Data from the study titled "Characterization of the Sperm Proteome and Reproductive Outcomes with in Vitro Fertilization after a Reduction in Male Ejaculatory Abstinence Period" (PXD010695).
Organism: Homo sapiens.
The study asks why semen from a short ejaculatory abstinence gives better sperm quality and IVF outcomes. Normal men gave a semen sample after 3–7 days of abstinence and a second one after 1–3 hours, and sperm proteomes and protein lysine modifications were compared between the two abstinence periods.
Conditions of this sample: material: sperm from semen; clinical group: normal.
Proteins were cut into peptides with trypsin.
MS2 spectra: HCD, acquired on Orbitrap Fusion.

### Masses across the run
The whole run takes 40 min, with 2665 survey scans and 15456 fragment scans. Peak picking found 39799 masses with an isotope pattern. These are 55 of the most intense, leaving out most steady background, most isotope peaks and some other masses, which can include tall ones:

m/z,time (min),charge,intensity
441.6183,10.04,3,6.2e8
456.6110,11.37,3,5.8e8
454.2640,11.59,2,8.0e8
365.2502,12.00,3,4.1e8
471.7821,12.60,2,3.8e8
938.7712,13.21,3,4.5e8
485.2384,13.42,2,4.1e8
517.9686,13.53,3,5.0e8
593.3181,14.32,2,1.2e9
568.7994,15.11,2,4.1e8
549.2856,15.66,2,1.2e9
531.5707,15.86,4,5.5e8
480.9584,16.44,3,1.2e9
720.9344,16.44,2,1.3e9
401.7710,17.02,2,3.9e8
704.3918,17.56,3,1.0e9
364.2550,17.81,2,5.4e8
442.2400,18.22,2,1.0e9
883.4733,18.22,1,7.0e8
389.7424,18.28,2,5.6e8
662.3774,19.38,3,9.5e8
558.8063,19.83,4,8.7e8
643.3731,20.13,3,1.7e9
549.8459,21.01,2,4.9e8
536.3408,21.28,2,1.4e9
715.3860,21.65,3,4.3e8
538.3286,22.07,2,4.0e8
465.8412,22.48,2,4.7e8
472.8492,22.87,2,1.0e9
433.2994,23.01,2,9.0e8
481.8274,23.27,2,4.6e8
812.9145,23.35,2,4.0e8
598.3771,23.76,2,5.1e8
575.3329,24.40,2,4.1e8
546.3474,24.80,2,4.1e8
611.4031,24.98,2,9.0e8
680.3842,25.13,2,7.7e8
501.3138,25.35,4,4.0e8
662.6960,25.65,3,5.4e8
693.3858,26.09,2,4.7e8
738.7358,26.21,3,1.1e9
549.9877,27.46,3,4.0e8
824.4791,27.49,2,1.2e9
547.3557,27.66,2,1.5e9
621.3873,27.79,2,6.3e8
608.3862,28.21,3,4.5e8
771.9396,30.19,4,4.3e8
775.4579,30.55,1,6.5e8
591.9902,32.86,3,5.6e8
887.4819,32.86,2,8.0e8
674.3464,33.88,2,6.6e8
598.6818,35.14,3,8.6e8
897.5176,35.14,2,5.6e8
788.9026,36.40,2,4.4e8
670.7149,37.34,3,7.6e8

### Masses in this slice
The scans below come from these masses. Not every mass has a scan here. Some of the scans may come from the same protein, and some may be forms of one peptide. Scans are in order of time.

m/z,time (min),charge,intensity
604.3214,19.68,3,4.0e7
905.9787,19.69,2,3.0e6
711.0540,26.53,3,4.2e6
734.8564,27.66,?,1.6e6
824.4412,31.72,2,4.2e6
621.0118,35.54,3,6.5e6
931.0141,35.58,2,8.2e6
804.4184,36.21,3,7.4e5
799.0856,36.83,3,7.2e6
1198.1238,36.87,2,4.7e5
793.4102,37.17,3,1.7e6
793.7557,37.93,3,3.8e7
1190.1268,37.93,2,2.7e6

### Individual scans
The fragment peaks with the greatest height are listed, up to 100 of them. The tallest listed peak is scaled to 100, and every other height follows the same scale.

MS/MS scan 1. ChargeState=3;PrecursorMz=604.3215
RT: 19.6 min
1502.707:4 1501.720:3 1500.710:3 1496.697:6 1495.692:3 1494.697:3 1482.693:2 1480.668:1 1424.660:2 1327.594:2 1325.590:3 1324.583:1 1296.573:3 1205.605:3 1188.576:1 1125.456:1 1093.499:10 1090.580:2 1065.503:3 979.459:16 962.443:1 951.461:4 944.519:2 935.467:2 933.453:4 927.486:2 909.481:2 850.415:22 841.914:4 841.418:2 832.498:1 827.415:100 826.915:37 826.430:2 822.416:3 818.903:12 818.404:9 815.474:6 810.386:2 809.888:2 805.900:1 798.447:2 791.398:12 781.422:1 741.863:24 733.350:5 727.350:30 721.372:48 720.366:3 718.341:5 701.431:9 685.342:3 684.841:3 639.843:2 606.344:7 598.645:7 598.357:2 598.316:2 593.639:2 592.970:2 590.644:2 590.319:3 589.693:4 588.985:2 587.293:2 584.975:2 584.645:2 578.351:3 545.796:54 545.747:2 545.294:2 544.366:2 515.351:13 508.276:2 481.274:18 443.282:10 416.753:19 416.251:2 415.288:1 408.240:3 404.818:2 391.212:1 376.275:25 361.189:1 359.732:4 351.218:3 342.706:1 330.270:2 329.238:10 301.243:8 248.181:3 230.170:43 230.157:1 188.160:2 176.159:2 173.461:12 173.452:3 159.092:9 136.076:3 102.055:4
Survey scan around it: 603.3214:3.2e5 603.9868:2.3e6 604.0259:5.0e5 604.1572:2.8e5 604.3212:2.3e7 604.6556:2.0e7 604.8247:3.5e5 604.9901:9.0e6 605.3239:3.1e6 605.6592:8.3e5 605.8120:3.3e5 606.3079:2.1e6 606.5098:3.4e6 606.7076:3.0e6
Candidate: (tmt)-VNYDEENWRK(tmt) [99%]
Annotated peaks: {"immonium E": 102.055, "immonium Y": 136.076, "immonium W": 159.092, "tag ion": 230.170, "a1": 301.243, "b1": 329.238, "y3-NH3++": 351.218, "y3++": 359.732, "y1": 376.275, "y4-NH3++": 408.240, "a2": 415.288, "y4++": 416.753, "b2": 443.282, "y5++": 481.274, "y2-NH3": 515.351, "y6++": 545.796, "a3": 578.351, "parent-H2O+++": 598.316, "parent-NH3+++": 598.645, "b3": 606.344, "y8++": 684.841, "y8++ isotope": 685.342, "y3-NH3": 701.431, "b9++": 718.341, "b4": 721.372, "y9-NH3++": 733.350, "y9++": 741.863, "y4-NH3": 815.474, "a5": 822.416, "y4": 832.498, "b5": 850.415, "y5-NH3": 944.519, "a6": 951.461, "b6": 979.459, "a7": 1065.503, "y6": 1090.580, "b7": 1093.499, "y7-NH3": 1188.576, "y7": 1205.605}

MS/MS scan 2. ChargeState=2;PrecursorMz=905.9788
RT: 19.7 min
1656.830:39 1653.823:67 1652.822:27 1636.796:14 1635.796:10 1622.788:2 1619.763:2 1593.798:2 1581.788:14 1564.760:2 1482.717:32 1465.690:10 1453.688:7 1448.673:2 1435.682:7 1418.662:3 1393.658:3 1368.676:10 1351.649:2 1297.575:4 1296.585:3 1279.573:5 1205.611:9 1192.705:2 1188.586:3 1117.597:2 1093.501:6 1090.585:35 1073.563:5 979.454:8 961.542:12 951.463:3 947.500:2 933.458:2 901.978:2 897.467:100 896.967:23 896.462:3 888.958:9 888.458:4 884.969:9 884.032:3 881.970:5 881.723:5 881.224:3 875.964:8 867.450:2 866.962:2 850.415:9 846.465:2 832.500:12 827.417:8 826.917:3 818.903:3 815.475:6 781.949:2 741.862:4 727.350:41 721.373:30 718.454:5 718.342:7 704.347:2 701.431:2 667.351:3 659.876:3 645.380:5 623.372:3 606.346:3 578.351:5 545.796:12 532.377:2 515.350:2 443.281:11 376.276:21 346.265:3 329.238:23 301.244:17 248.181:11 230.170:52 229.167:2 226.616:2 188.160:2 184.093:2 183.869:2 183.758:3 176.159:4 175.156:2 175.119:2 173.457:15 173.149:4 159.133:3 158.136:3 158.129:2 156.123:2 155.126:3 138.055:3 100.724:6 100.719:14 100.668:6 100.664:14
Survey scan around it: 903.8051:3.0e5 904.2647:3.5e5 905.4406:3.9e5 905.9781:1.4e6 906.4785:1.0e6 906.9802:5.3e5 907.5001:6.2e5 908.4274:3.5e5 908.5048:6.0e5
The same neutral mass as scan 1, at another charge and at about the same time. The peaks in common include that scan's b7, b9++, y1, y4, y6, y6++, y7 and y9++.
Candidate: (tmt)-VNYDEENWRK(tmt) [99%]
Annotated peaks: {"tag ion": 230.170, "a1": 301.244, "b1": 329.238, "y1": 376.276, "b2": 443.281, "y2-NH3": 515.350, "y2": 532.377, "y6++": 545.796, "a3": 578.351, "b3": 606.346, "y3-NH3": 701.431, "b4-NH3": 704.347, "b9++": 718.342, "y3": 718.454, "b4": 721.373, "y9++": 741.862, "y4-NH3": 815.475, "y4": 832.500, "b5": 850.415, "parent-H2O++": 896.967, "parent-NH3++": 897.467, "a6": 951.463, "y5": 961.542, "b6": 979.454, "y6-NH3": 1073.563, "y6": 1090.585, "b7": 1093.501, "y7-NH3": 1188.586, "y7": 1205.611, "b8": 1279.573, "y8-NH3": 1351.649, "y8": 1368.676, "b9-NH3": 1418.662, "b9": 1435.682, "y9-NH3": 1465.690, "y9": 1482.717}

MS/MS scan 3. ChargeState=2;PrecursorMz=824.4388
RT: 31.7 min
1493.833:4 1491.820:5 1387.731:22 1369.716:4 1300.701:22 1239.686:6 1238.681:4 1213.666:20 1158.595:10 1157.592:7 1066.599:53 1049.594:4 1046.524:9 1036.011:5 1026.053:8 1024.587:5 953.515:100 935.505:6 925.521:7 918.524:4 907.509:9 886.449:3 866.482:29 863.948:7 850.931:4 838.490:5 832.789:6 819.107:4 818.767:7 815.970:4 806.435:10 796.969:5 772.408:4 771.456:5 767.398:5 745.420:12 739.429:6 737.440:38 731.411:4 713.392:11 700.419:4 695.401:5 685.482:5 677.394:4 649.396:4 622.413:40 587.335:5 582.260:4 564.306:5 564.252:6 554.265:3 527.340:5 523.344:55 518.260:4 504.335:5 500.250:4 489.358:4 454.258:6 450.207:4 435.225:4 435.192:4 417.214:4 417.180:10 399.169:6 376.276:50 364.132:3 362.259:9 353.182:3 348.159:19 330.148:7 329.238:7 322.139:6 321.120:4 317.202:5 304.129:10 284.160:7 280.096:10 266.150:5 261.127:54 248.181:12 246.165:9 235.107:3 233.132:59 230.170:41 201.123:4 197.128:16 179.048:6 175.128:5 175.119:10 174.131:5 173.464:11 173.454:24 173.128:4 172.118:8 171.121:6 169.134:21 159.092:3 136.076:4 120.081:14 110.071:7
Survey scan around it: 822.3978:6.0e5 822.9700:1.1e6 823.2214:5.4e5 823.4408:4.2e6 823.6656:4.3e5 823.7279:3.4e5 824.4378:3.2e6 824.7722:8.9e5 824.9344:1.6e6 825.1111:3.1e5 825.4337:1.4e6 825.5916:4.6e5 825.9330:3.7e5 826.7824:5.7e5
Candidate: M(ox)LSSFLSEDVFK(tmt) [90%]
Annotated peaks: {"immonium F": 120.081, "internal-LS-CO": 173.128, "b2-CH4SO": 197.128, "internal-LS": 201.123, "tag ion": 230.170, "a2": 233.132, "internal-SF": 235.107, "b2": 261.127, "b3-CH4SO": 284.160, "internal-SSF-H2O": 304.129, "internal-SSF": 322.139, "b3-H2O": 330.148, "b3": 348.159, "y1": 376.276, "b4-H2O": 417.180, "b4": 435.192, "internal-LSSF": 435.225, "b5-CH4SO": 518.260, "y2": 523.344, "a5": 554.265, "b5-H2O": 564.252, "b5": 582.260, "y3": 622.413, "y4": 737.440, "y5": 866.482, "y6-H2O": 935.505, "y6": 953.515, "y7": 1066.599, "y8": 1213.666, "y9": 1300.701, "y10-H2O": 1369.716, "y10": 1387.731}

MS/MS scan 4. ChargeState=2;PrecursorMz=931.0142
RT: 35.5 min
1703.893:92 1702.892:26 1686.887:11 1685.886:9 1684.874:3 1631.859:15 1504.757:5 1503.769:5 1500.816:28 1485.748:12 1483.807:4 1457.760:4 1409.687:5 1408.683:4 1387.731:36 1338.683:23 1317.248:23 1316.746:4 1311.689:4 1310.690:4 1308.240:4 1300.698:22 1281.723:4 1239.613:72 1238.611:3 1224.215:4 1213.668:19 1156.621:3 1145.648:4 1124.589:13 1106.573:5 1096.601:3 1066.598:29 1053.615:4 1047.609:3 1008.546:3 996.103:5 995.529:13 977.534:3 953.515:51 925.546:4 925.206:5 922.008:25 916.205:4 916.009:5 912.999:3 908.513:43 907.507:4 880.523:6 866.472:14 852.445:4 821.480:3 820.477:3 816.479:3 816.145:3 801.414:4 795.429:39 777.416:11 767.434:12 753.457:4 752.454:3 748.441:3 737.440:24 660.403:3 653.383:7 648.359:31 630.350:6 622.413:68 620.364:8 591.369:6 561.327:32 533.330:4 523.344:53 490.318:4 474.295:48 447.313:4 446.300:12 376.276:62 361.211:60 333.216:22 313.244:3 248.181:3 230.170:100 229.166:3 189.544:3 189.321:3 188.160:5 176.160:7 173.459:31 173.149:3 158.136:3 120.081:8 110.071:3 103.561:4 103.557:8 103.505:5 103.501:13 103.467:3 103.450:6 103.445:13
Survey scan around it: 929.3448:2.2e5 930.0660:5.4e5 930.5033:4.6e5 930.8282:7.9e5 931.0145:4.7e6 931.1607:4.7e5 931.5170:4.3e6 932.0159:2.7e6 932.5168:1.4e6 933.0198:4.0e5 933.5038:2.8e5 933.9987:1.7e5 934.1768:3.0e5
Relative to scan 3, this peptide measures about 213.15 Da heavier. The peaks in common include scan 3's y2, y3, y4, y6, y7, y8, y9 and y10. Moved by the same mass: that scan's b5 to 795.429.
Candidate: (tmt)-MLSSFLSEDVFK(tmt) [99%]
Annotated peaks: {"immonium F": 120.081, "tag ion": 230.170, "a1": 333.216, "b1": 361.211, "y1": 376.276, "a2": 446.300, "b2": 474.295, "y2": 523.344, "a3": 533.330, "b3": 561.327, "a4": 620.364, "y3": 622.413, "b4-H2O": 630.350, "b4": 648.359, "y4": 737.440, "a5": 767.434, "b5-H2O": 777.416, "b5": 795.429, "b6": 908.513, "parent-H2O++": 922.008, "y6": 953.515, "b7-H2O": 977.534, "y7": 1066.598, "b8-H2O": 1106.573, "b8": 1124.589, "y8": 1213.668, "b9": 1239.613, "y9": 1300.698, "a10": 1310.690, "a10 isotope": 1311.689, "b10": 1338.683, "y10": 1387.731, "a11": 1457.760, "b11": 1485.748, "y11": 1500.816}

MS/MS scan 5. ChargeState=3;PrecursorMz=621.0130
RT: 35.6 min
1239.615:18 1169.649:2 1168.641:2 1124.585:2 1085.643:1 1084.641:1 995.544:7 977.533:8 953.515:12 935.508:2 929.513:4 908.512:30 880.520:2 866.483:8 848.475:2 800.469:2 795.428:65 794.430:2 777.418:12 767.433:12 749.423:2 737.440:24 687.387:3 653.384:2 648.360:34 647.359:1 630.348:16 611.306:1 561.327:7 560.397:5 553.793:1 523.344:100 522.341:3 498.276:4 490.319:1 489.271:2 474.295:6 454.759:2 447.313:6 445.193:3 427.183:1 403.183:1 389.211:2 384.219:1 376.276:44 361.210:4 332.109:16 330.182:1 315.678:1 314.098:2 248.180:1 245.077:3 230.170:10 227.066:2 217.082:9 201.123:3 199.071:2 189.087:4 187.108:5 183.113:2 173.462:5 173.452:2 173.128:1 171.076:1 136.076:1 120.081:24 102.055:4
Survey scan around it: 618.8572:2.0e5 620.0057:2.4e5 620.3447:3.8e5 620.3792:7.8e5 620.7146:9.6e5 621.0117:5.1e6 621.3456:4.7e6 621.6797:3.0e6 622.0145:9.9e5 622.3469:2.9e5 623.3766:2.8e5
Same neutral mass as scan 4, at another charge and at about the same time. Recurring here: scan 4's b5, b6, b8, b9, y1, y2, y4 and y6.
Candidate: (tmt)-MLSSFLSEDVFK(tmt) [99%]
Annotated peaks: {"immonium E": 102.055, "immonium F": 120.081, "internal-LS-CO": 173.128, "internal-LS-H2O": 183.113, "internal-SE-CO": 189.087, "internal-SE-H2O": 199.071, "internal-LS": 201.123, "internal-SE": 217.082, "internal-ED-H2O": 227.066, "tag ion": 230.170, "internal-ED": 245.077, "internal-SED-H2O": 314.098, "internal-SED": 332.109, "b1": 361.210, "y1": 376.276, "internal-LSED": 445.193, "b2": 474.295, "y2": 523.344, "b3": 561.327, "b4-H2O": 630.348, "b4": 648.360, "y4": 737.440, "a5": 767.433, "b5-H2O": 777.418, "b5": 795.428, "y5-H2O": 848.475, "y5": 866.483, "a6": 880.520, "b6": 908.512, "y6-H2O": 935.508, "y6": 953.515, "b7-H2O": 977.533, "b7": 995.544, "b8": 1124.585, "b9": 1239.615}

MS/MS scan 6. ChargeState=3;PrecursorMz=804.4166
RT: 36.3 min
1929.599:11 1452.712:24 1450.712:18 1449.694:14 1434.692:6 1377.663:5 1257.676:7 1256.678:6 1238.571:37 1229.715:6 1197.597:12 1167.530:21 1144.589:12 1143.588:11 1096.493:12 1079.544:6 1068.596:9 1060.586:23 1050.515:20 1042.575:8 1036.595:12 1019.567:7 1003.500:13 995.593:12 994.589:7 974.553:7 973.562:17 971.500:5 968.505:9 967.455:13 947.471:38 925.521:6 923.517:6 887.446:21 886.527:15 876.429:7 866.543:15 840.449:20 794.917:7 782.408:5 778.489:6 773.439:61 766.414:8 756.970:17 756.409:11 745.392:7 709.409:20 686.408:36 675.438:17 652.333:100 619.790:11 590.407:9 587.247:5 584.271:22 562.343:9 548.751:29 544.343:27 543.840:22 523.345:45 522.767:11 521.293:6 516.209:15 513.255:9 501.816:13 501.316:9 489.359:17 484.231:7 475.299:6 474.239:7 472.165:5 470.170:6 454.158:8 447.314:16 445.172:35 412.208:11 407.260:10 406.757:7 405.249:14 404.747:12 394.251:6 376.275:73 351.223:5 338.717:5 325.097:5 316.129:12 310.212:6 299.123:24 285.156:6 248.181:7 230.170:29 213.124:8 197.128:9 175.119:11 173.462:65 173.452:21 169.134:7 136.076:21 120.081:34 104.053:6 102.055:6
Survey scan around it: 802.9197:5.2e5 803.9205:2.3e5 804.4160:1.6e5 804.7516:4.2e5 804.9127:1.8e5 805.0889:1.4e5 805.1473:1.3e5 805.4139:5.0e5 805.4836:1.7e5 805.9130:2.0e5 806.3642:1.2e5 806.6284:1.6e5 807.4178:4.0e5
Candidate: (tmt)-QYMPW(diox)EAALSSLSYFK(tmt) [85%] or something unlisted [15%]
Annotated peaks: {"immonium E": 102.055, "immonium M": 104.053, "immonium F": 120.081, "immonium Y": 136.076, "tag ion": 230.170, "y1": 376.275, "internal-PW(diox)E": 445.172, "internal-PW(diox)EA": 516.209, "b2": 521.293, "y2": 523.345, "internal-PW(diox)EAA": 587.247, "b3": 652.333, "y3": 686.408, "y4-NH3": 756.409, "y4": 773.439, "y5": 886.527, "b5": 967.455, "y6": 973.562, "y7-H2O": 1042.575, "y7": 1060.586, "b6": 1096.493, "b7": 1167.530, "b8": 1238.571}

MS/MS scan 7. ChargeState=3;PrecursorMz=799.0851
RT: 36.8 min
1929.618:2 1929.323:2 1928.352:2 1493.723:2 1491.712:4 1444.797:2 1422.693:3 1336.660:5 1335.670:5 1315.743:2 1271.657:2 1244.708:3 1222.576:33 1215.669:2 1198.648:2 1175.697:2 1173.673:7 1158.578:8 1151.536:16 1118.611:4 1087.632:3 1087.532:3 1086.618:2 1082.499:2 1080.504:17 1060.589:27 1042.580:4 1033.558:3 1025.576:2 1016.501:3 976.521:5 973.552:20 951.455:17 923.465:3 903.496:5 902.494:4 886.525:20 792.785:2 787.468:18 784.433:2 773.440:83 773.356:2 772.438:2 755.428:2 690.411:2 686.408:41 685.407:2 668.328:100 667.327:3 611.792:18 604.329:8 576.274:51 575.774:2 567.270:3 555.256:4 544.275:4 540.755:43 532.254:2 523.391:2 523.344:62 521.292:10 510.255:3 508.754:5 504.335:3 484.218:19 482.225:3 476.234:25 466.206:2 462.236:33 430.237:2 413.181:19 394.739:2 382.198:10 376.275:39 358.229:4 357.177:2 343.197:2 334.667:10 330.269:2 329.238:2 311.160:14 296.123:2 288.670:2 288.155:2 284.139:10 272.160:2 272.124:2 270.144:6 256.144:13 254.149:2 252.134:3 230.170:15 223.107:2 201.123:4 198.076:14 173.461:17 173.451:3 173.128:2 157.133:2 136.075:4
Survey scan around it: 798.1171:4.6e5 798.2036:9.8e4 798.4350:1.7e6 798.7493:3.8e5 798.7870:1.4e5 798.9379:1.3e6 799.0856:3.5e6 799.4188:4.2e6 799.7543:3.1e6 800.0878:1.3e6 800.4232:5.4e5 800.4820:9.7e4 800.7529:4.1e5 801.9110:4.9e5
Relative to scan 6, the neutral mass is about 15.99 Da lighter. Recurring here: scan 6's b2, y1, y2, y3, y4, y5, y6 and y7. Moved by the same mass: scan 6's b5 to 951.455, b6 to 1080.504, b7 to 1151.536, b8 to 1222.576.
Candidate: (tmt)-QYM(ox)PWEAALSSLSYFK(tmt) [99%]
Annotated peaks: {"immonium Y": 136.075, "internal-LS-CO": 173.128, "internal-LS": 201.123, "tag ion": 230.170, "internal-ALS-H2O": 254.149, "internal-PW-CO": 256.144, "internal-LSS-H2O": 270.144, "internal-EAA": 272.124, "internal-ALS": 272.160, "internal-PW": 284.139, "internal-LSS": 288.155, "internal-AALS": 343.197, "b1": 358.229, "y1": 376.275, "internal-PWE": 413.181, "internal-PWEA": 484.218, "b2": 521.292, "y2": 523.344, "internal-PWEAA": 555.256, "b3-CH4SO": 604.329, "b3": 668.328, "y3": 686.408, "y4-H2O": 755.428, "y4": 773.440, "y5": 886.525, "a5": 923.465, "b5": 951.455, "y6": 973.552, "b6-CH4SO": 1016.501, "y7-H2O": 1042.580, "y7": 1060.589, "b6": 1080.504, "b7": 1151.536, "b8-CH4SO": 1158.578, "y8": 1173.673, "b8": 1222.576, "y9": 1244.708, "b9-CH4SO": 1271.657, "y10": 1315.743, "b9": 1335.670, "b10": 1422.693, "y11": 1444.797, "b11-H2O": 1491.712}

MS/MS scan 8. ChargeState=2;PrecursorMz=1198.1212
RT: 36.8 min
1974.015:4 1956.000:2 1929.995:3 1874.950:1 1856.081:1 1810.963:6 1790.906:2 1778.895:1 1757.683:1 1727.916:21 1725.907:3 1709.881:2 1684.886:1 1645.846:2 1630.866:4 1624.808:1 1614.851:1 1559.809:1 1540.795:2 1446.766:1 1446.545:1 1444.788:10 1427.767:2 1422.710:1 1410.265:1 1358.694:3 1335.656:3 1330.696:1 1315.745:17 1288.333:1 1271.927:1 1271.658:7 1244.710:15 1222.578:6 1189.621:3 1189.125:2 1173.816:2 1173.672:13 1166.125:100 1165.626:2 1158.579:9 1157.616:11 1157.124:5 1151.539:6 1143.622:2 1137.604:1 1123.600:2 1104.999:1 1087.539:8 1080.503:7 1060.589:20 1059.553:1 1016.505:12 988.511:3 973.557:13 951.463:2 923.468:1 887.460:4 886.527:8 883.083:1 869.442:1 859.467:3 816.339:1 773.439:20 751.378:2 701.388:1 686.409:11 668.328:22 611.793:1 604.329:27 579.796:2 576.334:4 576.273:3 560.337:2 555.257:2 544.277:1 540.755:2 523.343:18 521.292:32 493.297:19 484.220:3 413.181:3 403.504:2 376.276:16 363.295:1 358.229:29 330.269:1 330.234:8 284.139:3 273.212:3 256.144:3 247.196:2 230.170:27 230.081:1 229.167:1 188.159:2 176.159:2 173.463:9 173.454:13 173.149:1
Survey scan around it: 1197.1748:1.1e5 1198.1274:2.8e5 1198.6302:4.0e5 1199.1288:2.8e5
The same neutral mass as scan 7, in a different charge state and at about the same time. The peaks in common include that scan's y4, y5, y6, y7, y8, y9, y10 and y11.
Candidate: (tmt)-QYM(ox)PWEAALSSLSYFK(tmt) [99%]
Annotated peaks: {"tag ion": 230.170, "internal-PW-CO": 256.144, "internal-PW": 284.139, "a1": 330.234, "b1": 358.229, "y1": 376.276, "internal-PWE": 413.181, "internal-PWEA": 484.220, "a2": 493.297, "b2": 521.292, "y2": 523.343, "internal-PWEAA": 555.257, "b3-CH4SO": 604.329, "b3": 668.328, "y3": 686.409, "y4": 773.439, "y5": 886.527, "b5-CH4SO": 887.460, "a5": 923.468, "b5": 951.463, "y6": 973.557, "b6-CH4SO": 1016.505, "y7": 1060.589, "b6": 1080.503, "b7-CH4SO": 1087.539, "b7": 1151.539, "b8-CH4SO": 1158.579, "parent-CH4SO++": 1166.125, "y8": 1173.672, "parent-H2O++": 1189.125, "parent-NH3++": 1189.621, "b8": 1222.578, "y9": 1244.710, "b9-CH4SO": 1271.658, "y10": 1315.745, "b9": 1335.656, "b10-CH4SO": 1358.694, "y11-NH3": 1427.767, "y11": 1444.788, "y12": 1630.866, "b13-CH4SO": 1645.846, "y13": 1727.916, "y14-CH4SO": 1810.963, "y14": 1874.950, "y15-CH4SO": 1974.015}

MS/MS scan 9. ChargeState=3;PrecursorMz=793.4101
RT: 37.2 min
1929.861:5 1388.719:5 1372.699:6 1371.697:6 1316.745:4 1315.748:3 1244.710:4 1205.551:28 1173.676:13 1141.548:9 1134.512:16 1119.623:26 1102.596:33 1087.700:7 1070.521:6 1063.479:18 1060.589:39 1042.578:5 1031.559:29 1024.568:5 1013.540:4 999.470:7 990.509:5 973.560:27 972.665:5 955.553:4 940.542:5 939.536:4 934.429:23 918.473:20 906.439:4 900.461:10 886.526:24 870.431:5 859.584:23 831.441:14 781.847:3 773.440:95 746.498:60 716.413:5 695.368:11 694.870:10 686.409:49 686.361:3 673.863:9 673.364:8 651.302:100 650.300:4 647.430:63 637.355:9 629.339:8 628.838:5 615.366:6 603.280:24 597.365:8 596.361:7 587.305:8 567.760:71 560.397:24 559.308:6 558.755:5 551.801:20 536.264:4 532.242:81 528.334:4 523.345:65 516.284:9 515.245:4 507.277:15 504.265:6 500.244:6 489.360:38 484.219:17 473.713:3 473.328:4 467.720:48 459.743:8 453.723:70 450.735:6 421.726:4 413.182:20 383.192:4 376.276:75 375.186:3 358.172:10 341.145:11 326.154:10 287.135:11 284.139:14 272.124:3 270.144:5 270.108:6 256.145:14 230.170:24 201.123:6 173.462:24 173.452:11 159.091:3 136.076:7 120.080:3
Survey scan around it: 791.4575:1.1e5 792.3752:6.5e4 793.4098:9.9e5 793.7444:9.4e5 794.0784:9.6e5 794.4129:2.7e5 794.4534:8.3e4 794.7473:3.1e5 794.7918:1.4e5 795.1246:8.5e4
Against scan 8, this peptide measures about 17.02 Da lighter. The peaks in common include scan 8's y3, y4, y5, y6, y7, y8, y9 and y10. Shifted by that mass: that scan's b2 to 504.265, b3 to 651.302, b5 to 934.429, b6 to 1063.479, b7 to 1134.512.
Candidate: (tmt)-Q(-nh3)YM(ox)PWEAALSSLSYFK(tmt) [75%] or something unlisted [25%]
Annotated peaks: {"immonium F": 120.080, "immonium Y": 136.076, "immonium W": 159.091, "tag ion": 230.170, "internal-EAA": 272.124, "internal-SSLS": 375.186, "y1": 376.276, "internal-PWE": 413.182, "internal-PWEA": 484.219, "b2": 504.265, "y2": 523.345, "b3-CH4SO": 587.305, "b3": 651.302, "y3": 686.409, "y4": 773.440, "b5-CH4SO": 870.431, "y5": 886.526, "a5": 906.439, "b5": 934.429, "y6-H2O": 955.553, "y6": 973.560, "y7-H2O": 1042.578, "y7": 1060.589, "b6": 1063.479, "b7-CH4SO": 1070.521, "b7": 1134.512, "b8-CH4SO": 1141.548, "y8": 1173.676, "b8": 1205.551, "y9": 1244.710, "y10": 1315.748, "y10 isotope": 1316.745}

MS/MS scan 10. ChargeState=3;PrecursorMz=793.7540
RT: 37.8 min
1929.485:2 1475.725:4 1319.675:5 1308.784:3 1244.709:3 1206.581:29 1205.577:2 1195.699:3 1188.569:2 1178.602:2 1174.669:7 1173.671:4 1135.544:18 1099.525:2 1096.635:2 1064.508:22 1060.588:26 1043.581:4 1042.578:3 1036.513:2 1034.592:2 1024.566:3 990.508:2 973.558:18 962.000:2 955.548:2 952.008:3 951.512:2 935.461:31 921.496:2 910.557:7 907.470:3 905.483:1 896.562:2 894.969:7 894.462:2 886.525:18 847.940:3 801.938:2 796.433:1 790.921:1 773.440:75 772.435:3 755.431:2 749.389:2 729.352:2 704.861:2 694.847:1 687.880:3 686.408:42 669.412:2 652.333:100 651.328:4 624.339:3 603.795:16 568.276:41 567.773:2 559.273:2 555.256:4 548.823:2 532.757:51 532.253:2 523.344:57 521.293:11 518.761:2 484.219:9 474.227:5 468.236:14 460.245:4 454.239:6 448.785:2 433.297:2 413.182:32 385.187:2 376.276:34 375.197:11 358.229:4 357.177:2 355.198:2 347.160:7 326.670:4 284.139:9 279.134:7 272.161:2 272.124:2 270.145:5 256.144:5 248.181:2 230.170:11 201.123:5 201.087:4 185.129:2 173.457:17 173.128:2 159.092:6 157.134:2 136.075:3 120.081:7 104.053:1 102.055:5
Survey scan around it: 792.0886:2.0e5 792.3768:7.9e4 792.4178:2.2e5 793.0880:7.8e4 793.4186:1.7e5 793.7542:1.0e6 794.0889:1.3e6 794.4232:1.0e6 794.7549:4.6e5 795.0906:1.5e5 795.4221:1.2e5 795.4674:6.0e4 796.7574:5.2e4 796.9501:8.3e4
Relative to scan 8, this peptide measures about 15.99 Da lighter. Recurring here: scan 8's y2, y3, y4, y5, y6, y7, y8 and y9. Shifted by that mass: scan 8's b3 to 652.333, b5 to 935.461, b6 to 1064.508, b7 to 1135.544, b8 to 1206.581.
Candidate: (tmt)-QYMPWEAALSSLSYFK(tmt) [99%]
Annotated peaks: {"immonium E": 102.055, "immonium M": 104.053, "immonium F": 120.081, "immonium Y": 136.075, "internal-AL-CO": 157.134, "immonium W": 159.092, "internal-LS-CO": 173.128, "internal-AL": 185.129, "internal-EA": 201.087, "internal-LS": 201.123, "tag ion": 230.170, "internal-PW-CO": 256.144, "internal-EAA": 272.124, "internal-ALS": 272.161, "internal-PW": 284.139, "b1": 358.229, "y1": 376.276, "internal-PWE": 413.182, "internal-PWEA": 484.219, "b2": 521.293, "y2": 523.344, "internal-PWEAA": 555.256, "a3": 624.339, "b3": 652.333, "y3": 686.408, "b4": 749.389, "y4-H2O": 755.431, "y4": 773.440, "y5": 886.525, "a5": 907.470, "b5": 935.461, "y6-H2O": 955.548, "y6": 973.558, "a6": 1036.513, "y7-H2O": 1042.578, "y7-H2O isotope": 1043.581, "y7": 1060.588, "b6": 1064.508, "b7": 1135.544, "y8": 1173.671, "b8-H2O": 1188.569, "b8": 1206.581, "y9": 1244.709, "b9": 1319.675, "b11-H2O": 1475.725}

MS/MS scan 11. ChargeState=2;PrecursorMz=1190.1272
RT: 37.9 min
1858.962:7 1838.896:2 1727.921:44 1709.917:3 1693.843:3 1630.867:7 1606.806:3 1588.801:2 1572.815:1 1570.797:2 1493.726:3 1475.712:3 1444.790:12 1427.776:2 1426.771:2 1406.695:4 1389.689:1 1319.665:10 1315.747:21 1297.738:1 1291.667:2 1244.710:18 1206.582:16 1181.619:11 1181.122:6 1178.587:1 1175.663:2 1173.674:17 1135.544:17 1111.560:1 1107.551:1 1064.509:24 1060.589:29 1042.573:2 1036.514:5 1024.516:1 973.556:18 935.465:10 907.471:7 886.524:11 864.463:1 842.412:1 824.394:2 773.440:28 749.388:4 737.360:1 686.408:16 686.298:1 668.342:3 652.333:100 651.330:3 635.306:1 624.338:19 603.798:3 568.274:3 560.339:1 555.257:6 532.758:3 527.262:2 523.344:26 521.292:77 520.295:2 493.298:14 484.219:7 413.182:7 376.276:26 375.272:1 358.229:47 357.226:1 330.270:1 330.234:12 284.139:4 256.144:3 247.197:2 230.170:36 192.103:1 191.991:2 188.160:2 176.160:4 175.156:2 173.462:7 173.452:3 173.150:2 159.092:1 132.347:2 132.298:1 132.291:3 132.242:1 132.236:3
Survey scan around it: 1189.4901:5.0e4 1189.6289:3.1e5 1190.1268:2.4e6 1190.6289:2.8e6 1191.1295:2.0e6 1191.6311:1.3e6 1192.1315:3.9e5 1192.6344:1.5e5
Same neutral mass as scan 10, in a different charge state and at about the same time. Shared peaks include that scan's y2, y3, y4, y5, y6, y7, y8 and y9.
Candidate: (tmt)-QYMPWEAALSSLSYFK(tmt) [99%]
Annotated peaks: {"immonium W": 159.092, "tag ion": 230.170, "internal-PW-CO": 256.144, "internal-PW": 284.139, "a1": 330.234, "b1": 358.229, "y1": 376.276, "internal-PWE": 413.182, "internal-PWEA": 484.219, "a2": 493.298, "b2": 521.292, "y2": 523.344, "internal-PWEAA": 555.257, "a3": 624.338, "b3-NH3": 635.306, "b3": 652.333, "internal-PWEAAL": 668.342, "y3": 686.408, "b4": 749.388, "y4": 773.440, "y13++": 864.463, "y5": 886.524, "a5": 907.471, "b5": 935.465, "y6": 973.556, "a6": 1036.514, "y7-H2O": 1042.573, "y7": 1060.589, "b6": 1064.509, "a7": 1107.551, "b7": 1135.544, "y8": 1173.674, "a8": 1178.587, "parent-H2O++": 1181.122, "parent-NH3++": 1181.619, "b8": 1206.582, "y9": 1244.710, "a9": 1291.667, "y10-H2O": 1297.738, "y10": 1315.747, "b9": 1319.665, "b10": 1406.695, "y11-H2O": 1426.771, "y11-H2O isotope": 1427.776, "y11": 1444.790, "b11-H2O": 1475.712, "b11": 1493.726, "b12-H2O": 1588.801, "b12": 1606.806, "y12": 1630.867, "b13": 1693.843, "y13-H2O": 1709.917, "y13": 1727.921, "b14-H2O": 1838.896, "y14": 1858.962}

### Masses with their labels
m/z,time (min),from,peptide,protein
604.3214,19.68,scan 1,(tmt)-VNYDEENWRK(tmt),ANPEP
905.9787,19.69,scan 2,(tmt)-VNYDEENWRK(tmt),ANPEP
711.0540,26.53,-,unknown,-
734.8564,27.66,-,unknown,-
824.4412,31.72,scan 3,M(ox)LSSFLSEDVFK(tmt),ANPEP
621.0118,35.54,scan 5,(tmt)-MLSSFLSEDVFK(tmt),ANPEP
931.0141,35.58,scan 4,(tmt)-MLSSFLSEDVFK(tmt),ANPEP
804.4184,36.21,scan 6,(tmt)-QYMPW(diox)EAALSSLSYFK(tmt),ANPEP
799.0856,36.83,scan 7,(tmt)-QYM(ox)PWEAALSSLSYFK(tmt),ANPEP
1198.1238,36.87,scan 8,(tmt)-QYM(ox)PWEAALSSLSYFK(tmt),ANPEP
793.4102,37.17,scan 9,(tmt)-Q(-nh3)YM(ox)PWEAALSSLSYFK(tmt) (uncertain),"ANPEP, if the peptide is right"
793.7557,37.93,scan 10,(tmt)-QYMPWEAALSSLSYFK(tmt),ANPEP
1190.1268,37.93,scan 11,(tmt)-QYMPWEAALSSLSYFK(tmt),ANPEP

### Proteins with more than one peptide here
- Scans 1, 2, 3, 4, 5, 6, 7, 8, 10 and 11: 3 peptides of Aminopeptidase N (ANPEP, P15144). These scans cover residues 486-497, 632-641 and 691-706 of its 967 residues. Scan 9 may belong here too.